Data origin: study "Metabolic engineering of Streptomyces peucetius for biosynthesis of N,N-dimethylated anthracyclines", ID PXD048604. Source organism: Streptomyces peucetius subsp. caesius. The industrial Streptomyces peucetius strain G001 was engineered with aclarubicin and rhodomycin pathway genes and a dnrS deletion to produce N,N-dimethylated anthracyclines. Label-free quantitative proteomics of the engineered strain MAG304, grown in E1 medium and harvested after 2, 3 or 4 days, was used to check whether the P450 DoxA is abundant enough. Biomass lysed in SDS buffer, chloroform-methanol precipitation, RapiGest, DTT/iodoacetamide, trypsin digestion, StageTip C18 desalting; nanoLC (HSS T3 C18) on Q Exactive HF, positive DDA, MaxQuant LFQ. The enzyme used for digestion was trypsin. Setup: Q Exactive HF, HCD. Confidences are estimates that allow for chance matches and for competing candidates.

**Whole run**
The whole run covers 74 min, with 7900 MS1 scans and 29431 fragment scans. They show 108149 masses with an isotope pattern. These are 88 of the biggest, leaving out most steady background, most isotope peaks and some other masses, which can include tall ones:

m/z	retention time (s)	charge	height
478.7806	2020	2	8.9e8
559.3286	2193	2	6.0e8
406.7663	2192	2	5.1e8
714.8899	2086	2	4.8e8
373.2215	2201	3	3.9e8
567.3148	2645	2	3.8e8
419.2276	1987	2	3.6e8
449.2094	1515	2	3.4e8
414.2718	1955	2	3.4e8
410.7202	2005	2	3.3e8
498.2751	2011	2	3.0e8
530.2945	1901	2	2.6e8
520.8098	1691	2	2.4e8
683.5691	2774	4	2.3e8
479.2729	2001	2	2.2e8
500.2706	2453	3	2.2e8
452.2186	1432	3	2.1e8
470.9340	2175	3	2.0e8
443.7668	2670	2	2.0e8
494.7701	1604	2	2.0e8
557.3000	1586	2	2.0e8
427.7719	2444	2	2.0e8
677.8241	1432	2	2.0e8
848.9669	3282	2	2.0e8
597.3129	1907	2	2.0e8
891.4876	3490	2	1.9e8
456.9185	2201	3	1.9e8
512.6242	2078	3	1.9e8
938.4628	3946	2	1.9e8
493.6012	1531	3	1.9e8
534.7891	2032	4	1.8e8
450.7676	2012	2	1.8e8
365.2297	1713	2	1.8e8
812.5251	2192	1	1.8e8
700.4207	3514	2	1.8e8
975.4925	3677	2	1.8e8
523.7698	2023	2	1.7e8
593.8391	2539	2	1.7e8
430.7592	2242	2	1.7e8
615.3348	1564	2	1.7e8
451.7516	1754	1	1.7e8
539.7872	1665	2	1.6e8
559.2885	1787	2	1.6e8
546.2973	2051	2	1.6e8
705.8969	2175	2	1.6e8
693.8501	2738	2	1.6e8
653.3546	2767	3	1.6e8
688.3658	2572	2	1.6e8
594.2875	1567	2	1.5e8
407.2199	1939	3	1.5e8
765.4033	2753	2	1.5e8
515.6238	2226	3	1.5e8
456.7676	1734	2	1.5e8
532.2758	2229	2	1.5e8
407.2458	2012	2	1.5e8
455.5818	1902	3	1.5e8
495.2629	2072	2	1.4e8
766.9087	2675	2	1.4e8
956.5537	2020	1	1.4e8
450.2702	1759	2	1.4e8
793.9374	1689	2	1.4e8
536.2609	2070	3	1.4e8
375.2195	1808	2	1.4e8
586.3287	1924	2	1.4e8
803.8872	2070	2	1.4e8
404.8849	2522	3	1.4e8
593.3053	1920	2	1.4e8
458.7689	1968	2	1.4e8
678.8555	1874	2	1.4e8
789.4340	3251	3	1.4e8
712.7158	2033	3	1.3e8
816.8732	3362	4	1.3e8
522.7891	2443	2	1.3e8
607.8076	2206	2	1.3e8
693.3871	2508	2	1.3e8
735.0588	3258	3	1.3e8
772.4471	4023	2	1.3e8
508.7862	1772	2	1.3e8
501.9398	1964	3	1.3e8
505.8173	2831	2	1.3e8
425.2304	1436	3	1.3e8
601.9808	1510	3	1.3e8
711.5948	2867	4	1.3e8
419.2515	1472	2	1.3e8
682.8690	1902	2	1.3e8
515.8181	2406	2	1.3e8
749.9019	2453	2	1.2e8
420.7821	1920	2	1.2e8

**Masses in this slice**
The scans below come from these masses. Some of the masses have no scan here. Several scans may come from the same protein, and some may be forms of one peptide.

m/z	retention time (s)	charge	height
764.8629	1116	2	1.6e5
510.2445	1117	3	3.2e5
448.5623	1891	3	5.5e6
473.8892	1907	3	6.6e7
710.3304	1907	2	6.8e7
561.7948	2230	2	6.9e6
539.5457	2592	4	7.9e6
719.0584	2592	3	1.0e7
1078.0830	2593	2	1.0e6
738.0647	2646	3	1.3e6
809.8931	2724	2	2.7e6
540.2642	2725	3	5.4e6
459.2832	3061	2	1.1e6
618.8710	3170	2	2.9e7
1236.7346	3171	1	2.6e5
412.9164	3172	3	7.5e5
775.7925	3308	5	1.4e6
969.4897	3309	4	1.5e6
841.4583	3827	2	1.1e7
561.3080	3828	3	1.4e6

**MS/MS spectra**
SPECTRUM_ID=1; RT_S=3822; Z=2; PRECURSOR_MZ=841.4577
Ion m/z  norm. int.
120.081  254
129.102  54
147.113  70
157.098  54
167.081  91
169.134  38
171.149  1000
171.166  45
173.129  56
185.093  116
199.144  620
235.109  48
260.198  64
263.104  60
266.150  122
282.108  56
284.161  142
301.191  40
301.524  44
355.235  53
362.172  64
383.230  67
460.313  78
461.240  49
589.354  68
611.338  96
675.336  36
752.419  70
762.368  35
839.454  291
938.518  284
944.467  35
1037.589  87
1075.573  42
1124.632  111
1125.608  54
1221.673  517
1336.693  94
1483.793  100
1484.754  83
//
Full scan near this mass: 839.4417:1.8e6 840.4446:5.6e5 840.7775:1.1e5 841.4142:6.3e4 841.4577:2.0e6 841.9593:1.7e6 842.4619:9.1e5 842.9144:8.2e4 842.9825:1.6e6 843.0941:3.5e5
Plausible peptides:
  VVFDPSVVSYESLLK (99%)
What each peak is: [(120.08, "imm F"), (129.10, "y1-18"), (147.11, "y1"), (157.10, "internal-PS-28"), (167.08, "internal-PS-18"), (171.15, "a2"), (185.09, "internal-PS"), (199.14, "b2"), (235.11, "internal-FD-28"), (260.20, "y2"), (263.10, "internal-FD"), (266.15, "internal-PSV-18"), (284.16, "internal-PSV"), (362.17, "internal-VFD"), (383.23, "internal-PSVV"), (460.31, "y4"), (461.24, "b4"), (589.35, "y5"), (611.34, "y11(2+)"), (752.42, "y6"), (839.45, "y7"), (938.52, "y8"), (1037.59, "y9"), (1124.63, "y10"), (1221.67, "y11"), (1336.69, "y12")]

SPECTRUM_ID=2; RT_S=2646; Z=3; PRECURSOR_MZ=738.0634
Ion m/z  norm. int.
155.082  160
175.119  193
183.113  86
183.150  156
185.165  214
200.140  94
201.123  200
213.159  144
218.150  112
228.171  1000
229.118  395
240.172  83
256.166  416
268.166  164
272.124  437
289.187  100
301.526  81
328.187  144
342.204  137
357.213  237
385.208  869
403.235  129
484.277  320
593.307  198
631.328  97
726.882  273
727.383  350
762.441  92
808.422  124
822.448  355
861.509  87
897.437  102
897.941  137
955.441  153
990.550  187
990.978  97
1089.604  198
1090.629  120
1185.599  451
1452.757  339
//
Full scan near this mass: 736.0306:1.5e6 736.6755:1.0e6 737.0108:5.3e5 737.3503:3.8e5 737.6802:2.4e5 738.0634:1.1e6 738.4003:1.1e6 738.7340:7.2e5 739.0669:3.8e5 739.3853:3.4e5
Plausible peptides:
  (cam)-VVEVLYPGLPEHPGHEIAAK (35%)
What each peak is: [(155.08, "internal-PG"), (185.17, "internal-VL-28"), (200.14, "y2-18"), (201.12, "y2-17"), (213.16, "internal-VL"), (218.15, "y2"), (228.17, "a2"), (229.12, "internal-VE"), (256.17, "b2"), (268.17, "internal-PGL"), (289.19, "y3"), (328.19, "internal-VEV"), (342.20, "internal-EVL"), (357.21, "a3"), (385.21, "b3"), (484.28, "b4"), (593.31, "y11(2+)"), (726.88, "y14(2+)"), (727.38, "y14(2+) 13C"), (808.42, "y15(2+)"), (822.45, "y8"), (1185.60, "y11"), (1452.76, "y14")]

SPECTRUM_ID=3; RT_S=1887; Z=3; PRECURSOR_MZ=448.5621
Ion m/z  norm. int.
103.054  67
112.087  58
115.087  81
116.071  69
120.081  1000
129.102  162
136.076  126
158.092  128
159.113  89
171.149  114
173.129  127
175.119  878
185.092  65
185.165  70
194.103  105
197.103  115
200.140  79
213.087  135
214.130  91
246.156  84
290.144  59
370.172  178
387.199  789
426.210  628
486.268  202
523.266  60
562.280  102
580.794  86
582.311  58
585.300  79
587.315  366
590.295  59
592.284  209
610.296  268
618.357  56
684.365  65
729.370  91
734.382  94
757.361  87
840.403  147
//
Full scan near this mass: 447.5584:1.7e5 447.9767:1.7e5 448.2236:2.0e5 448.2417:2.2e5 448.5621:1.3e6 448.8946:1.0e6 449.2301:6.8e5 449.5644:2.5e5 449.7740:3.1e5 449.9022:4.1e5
Plausible peptides:
  GRPDPSFTVPDR (99%)
What each peak is: [(112.09, "imm R-17"), (120.08, "imm F"), (158.09, "y1-17"), (175.12, "y1"), (185.09, "internal-PS"), (194.10, "y3(2+)"), (197.10, "b2-17"), (213.09, "internal-PD"), (214.13, "b2"), (290.14, "y2"), (370.17, "y3-17"), (387.20, "y3"), (426.21, "b4"), (486.27, "y4"), (523.27, "b5"), (587.32, "y5"), (592.28, "b6-18"), (610.30, "b6"), (729.37, "a7"), (734.38, "y6"), (757.36, "b7"), (840.40, "b8-18")]

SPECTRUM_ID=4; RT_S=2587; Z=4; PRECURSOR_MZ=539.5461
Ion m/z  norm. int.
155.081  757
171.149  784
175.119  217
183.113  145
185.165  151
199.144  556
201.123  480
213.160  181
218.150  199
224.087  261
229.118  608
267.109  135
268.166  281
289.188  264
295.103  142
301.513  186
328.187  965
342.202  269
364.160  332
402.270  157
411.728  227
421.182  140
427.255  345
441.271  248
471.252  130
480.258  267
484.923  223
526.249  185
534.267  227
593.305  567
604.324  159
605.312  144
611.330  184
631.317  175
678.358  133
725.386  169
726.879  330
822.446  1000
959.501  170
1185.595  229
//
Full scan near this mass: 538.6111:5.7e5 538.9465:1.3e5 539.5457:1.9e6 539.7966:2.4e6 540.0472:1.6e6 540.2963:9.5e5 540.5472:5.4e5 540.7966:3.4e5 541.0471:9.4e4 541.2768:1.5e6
Plausible peptides:
  VVEVLYPGLPEHPGHEIAAK (99%)
What each peak is: [(155.08, "internal-PG"), (171.15, "a2"), (185.17, "internal-VL-28"), (199.14, "b2"), (201.12, "y2-17"), (213.16, "internal-VL"), (218.15, "y2"), (229.12, "internal-VE"), (267.11, "internal-EH"), (268.17, "internal-PGL"), (289.19, "y3"), (328.19, "b3"), (342.20, "internal-EVL"), (364.16, "internal-PEH"), (402.27, "y4"), (411.73, "y8(2+)"), (421.18, "internal-EHPG"), (427.26, "b4"), (441.27, "internal-VEVL"), (471.25, "y9-18(2+)"), (480.26, "y9(2+)"), (484.92, "y14(3+)"), (534.27, "internal-PGHEI"), (593.31, "y11(2+)"), (631.32, "internal-PGLPEH"), (678.36, "y13(2+)"), (725.39, "y7"), (726.88, "y14(2+)"), (822.45, "y8"), (959.50, "y9"), (1185.60, "y11")]

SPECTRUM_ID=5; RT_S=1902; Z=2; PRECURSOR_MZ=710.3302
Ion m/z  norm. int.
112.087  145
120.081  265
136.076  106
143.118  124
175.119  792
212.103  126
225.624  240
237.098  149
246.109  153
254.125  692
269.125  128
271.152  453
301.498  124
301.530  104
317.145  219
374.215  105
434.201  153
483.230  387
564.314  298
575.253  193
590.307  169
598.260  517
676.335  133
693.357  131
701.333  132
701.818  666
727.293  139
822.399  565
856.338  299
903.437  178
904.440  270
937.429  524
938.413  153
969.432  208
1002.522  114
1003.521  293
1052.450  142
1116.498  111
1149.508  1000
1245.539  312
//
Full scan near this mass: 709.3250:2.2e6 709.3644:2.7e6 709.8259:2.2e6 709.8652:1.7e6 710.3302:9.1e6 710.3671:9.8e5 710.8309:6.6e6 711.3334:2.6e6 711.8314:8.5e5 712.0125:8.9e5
Plausible peptides:
  NRPDDEELFER (99%)
What each peak is: [(112.09, "imm R-17"), (120.08, "imm F"), (175.12, "y1"), (254.13, "b2-17"), (271.15, "b2"), (434.20, "y3-17"), (483.23, "b4"), (564.31, "y4"), (575.25, "y9(2+)"), (598.26, "b5"), (676.34, "y5-17"), (693.36, "y5"), (701.33, "prec-18(2+)"), (701.82, "prec-17(2+)"), (727.29, "b6"), (822.40, "y6"), (856.34, "b7"), (937.43, "y7"), (969.43, "b8"), (1052.45, "y8"), (1116.50, "b9"), (1149.51, "y9"), (1245.54, "b10")]

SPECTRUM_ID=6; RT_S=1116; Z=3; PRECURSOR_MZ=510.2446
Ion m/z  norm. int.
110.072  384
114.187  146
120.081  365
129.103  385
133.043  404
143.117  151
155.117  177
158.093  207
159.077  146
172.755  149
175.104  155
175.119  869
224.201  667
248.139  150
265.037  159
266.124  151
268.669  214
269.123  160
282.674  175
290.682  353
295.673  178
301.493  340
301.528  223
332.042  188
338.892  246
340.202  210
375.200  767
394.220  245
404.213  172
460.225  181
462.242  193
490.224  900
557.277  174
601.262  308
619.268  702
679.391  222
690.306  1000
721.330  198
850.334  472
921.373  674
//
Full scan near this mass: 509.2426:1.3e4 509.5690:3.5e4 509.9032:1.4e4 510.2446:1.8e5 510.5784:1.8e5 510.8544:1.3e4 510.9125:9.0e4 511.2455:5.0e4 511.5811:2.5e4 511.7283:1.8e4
Plausible peptides:
  KAGHTLAC(cam)AEDAER (99%)
What each peak is: [(110.07, "imm H"), (120.08, "b3-18(2+)"), (133.04, "imm C(cam)"), (158.09, "y1-17"), (175.12, "y1"), (248.14, "b5(2+)"), (266.12, "internal-AGH"), (295.67, "b6-18(2+)"), (340.20, "b7(2+)"), (375.20, "y3"), (394.22, "b4"), (490.22, "y4"), (601.26, "y5-18"), (619.27, "y5"), (679.39, "b7"), (690.31, "y6"), (850.33, "y7"), (921.37, "y8")]

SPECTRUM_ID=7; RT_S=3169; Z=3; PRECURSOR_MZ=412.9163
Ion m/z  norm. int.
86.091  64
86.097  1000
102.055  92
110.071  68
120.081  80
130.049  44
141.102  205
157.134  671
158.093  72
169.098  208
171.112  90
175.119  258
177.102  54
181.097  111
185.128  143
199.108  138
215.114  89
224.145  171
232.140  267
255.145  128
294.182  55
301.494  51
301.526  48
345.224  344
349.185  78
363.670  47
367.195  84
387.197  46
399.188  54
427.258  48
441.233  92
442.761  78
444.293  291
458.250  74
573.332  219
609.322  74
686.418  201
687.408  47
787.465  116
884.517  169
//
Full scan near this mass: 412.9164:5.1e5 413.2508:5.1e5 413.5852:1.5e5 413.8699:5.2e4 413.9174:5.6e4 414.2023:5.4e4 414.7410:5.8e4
Plausible peptides:
  ALPAPTLEVLGR (99%)
What each peak is: [(86.10, "imm L/I"), (102.06, "imm E"), (141.10, "internal-PA-28"), (157.13, "a2"), (158.09, "y1-17"), (169.10, "internal-PA"), (171.11, "internal-LG"), (175.12, "y1"), (181.10, "internal-PT-18"), (185.13, "b2"), (199.11, "internal-PT"), (215.11, "y2-17"), (232.14, "y2"), (345.22, "y3"), (367.20, "internal-PAPT"), (441.23, "internal-PTLE"), (442.76, "y8(2+)"), (444.29, "y4"), (573.33, "y5"), (609.32, "internal-PAPTLE"), (686.42, "y6"), (787.47, "y7"), (884.52, "y8")]

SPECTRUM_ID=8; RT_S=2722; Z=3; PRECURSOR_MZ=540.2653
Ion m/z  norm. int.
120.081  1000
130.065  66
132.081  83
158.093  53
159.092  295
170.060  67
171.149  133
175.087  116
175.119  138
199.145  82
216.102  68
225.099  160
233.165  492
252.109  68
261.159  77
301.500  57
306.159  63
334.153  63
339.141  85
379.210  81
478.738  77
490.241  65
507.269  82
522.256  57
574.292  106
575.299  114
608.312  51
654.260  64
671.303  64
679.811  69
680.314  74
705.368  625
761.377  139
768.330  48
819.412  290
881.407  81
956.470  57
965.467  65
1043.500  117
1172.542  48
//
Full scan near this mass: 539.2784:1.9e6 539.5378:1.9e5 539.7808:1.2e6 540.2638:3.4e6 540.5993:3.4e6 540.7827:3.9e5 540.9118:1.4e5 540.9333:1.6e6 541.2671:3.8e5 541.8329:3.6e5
Plausible peptides:
  LFWESHNPTQGFR (99%)
What each peak is: [(120.08, "imm F"), (158.09, "y1-17"), (159.09, "imm W"), (175.12, "y1"), (225.10, "internal-SH"), (233.17, "a2"), (252.11, "internal-HN"), (261.16, "b2"), (306.16, "internal-FW-28"), (334.15, "internal-FW"), (339.14, "internal-SHN"), (379.21, "y3"), (478.74, "y8(2+)"), (490.24, "y4-17"), (507.27, "y4"), (522.26, "y9(2+)"), (608.31, "y5"), (671.30, "y11-17(2+)"), (679.81, "y11(2+)"), (680.31, "y11(2+) 13C"), (705.37, "y6"), (819.41, "y7"), (956.47, "y8"), (1043.50, "y9"), (1172.54, "y10")]

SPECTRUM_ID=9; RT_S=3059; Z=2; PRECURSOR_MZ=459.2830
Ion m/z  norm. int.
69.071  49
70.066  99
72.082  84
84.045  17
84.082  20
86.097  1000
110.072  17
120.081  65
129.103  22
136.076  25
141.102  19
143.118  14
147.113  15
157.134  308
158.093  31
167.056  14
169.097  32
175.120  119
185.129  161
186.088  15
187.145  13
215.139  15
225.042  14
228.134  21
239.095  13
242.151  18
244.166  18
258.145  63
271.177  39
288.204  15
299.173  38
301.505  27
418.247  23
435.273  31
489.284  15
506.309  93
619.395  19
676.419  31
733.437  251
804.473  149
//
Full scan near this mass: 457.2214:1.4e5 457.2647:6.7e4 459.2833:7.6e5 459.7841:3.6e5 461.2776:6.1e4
Plausible peptides:
  IAGGLAFLR (99%)
What each peak is: [(86.10, "imm L/I"), (120.08, "imm F"), (157.13, "a2"), (158.09, "y1-17"), (175.12, "y1"), (185.13, "b2"), (186.09, "internal-AGG"), (228.13, "internal-GGL"), (242.15, "b3"), (271.18, "y2-17"), (288.20, "y2"), (299.17, "b4"), (418.25, "y3-17"), (435.27, "y3"), (489.28, "y4-17"), (506.31, "y4"), (619.40, "y5"), (676.42, "y6"), (733.44, "y7"), (804.47, "y8")]

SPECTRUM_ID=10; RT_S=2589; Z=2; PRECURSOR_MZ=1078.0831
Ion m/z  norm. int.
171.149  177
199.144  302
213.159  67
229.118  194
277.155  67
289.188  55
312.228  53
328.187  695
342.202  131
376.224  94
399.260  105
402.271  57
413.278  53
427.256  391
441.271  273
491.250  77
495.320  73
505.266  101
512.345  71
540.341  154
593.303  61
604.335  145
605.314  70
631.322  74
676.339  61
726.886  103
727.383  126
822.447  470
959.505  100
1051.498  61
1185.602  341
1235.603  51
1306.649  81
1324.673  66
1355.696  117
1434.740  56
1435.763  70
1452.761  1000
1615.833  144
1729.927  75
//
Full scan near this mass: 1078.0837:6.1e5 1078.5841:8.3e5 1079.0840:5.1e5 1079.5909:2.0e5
Same neutral mass as scan 4, in a different charge state and at about the same time. Recurring here: scan 4's b4, y3, y4, y8, y9, y11, y11(2+) and y14(2+).
Plausible peptides:
  VVEVLYPGLPEHPGHEIAAK (99%)
What each peak is: [(171.15, "a2"), (199.14, "b2"), (213.16, "internal-VL"), (229.12, "internal-VE"), (277.16, "internal-LY"), (289.19, "y3"), (328.19, "b3"), (342.20, "internal-EVL"), (376.22, "internal-VLY"), (399.26, "a4"), (402.27, "y4"), (427.26, "b4"), (441.27, "internal-VEVL"), (505.27, "internal-EVLY"), (512.35, "a5"), (540.34, "b5"), (593.30, "y11(2+)"), (631.32, "internal-PGLPEH"), (726.89, "y14(2+)"), (727.38, "y14(2+) 13C"), (822.45, "y8"), (959.51, "y9"), (1185.60, "y11"), (1355.70, "y13"), (1434.74, "y14-18"), (1452.76, "y14"), (1615.83, "y15")]

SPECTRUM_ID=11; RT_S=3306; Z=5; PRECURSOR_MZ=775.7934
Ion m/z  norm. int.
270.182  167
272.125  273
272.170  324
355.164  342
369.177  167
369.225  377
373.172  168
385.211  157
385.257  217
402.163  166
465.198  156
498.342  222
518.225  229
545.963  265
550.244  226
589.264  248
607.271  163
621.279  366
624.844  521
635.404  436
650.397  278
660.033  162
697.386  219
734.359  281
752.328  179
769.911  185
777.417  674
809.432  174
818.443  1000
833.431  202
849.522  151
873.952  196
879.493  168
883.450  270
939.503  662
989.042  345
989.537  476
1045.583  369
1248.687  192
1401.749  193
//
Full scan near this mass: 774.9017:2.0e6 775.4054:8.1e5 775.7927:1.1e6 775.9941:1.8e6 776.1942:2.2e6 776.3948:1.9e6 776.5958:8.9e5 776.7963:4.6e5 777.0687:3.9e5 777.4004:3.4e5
Plausible peptides:
  AATEYAYLTGDQTEDGVLVLEPHGEGHTATIHLLPR (90%)
What each peak is: [(270.18, "internal-GVL"), (272.13, "internal-DGV"), (272.17, "y2"), (355.16, "b4-18"), (373.17, "b4"), (385.21, "internal-DGVL"), (385.26, "y3"), (402.16, "internal-TGDQ"), (465.20, "internal-ATEY"), (498.34, "y4"), (518.23, "b5-18"), (545.96, "y15(3+)"), (589.26, "b6-18"), (607.27, "b6"), (635.40, "y5"), (697.39, "y19(3+)"), (752.33, "b7-18"), (769.91, "y14(2+)"), (809.43, "y15-18(2+)"), (818.44, "y15(2+)"), (849.52, "y7"), (873.95, "y16-18(2+)"), (939.50, "y17(2+)"), (989.04, "y18(2+)"), (989.54, "y18(2+) 13C"), (1045.58, "y19(2+)"), (1401.75, "y13")]

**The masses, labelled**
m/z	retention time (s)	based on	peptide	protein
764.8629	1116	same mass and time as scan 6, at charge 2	KAGHTLAC(cam)AEDAER	1-acyl-sn-glycerol-3-phosphate acyltransferase (A0ABY6I9H8)
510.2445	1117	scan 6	KAGHTLAC(cam)AEDAER	1-acyl-sn-glycerol-3-phosphate acyltransferase (A0ABY6I9H8)
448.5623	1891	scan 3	GRPDPSFTVPDR	msrA
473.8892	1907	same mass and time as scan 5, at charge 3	NRPDDEELFER	-
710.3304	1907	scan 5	NRPDDEELFER	-
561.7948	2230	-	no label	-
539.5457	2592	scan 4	VVEVLYPGLPEHPGHEIAAK	-
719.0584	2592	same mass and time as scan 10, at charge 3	VVEVLYPGLPEHPGHEIAAK	-
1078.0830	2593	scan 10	VVEVLYPGLPEHPGHEIAAK	-
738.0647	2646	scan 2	(cam)-VVEVLYPGLPEHPGHEIAAK (only a guess)	-
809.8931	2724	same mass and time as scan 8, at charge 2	LFWESHNPTQGFR	msrA
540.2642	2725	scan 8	LFWESHNPTQGFR	msrA
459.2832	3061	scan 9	IAGGLAFLR	1-acyl-sn-glycerol-3-phosphate acyltransferase (A0ABY6I9H8)
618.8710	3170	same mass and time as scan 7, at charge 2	ALPAPTLEVLGR	-
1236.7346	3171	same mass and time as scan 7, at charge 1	ALPAPTLEVLGR	-
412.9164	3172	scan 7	ALPAPTLEVLGR	-
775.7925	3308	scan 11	AATEYAYLTGDQTEDGVLVLEPHGEGHTATIHLLPR	-
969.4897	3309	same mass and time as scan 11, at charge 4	AATEYAYLTGDQTEDGVLVLEPHGEGHTATIHLLPR	-
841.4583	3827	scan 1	VVFDPSVVSYESLLK	msrA
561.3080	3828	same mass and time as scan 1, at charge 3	VVFDPSVVSYESLLK	msrA

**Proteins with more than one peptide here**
- Scans 1, 3 and 8: 3 peptides of Peptide methionine sulfoxide reductase MsrA (msrA, A0ABY6IAP6). These scans cover residues 18-29 and 101-128 of its 220 residues.
- Scans 6 and 9: 2 peptides of 1-acyl-sn-glycerol-3-phosphate acyltransferase (OGH68_20760, A0ABY6I9H8). These scans cover residues 123-131 and 233-246 of its 395 residues.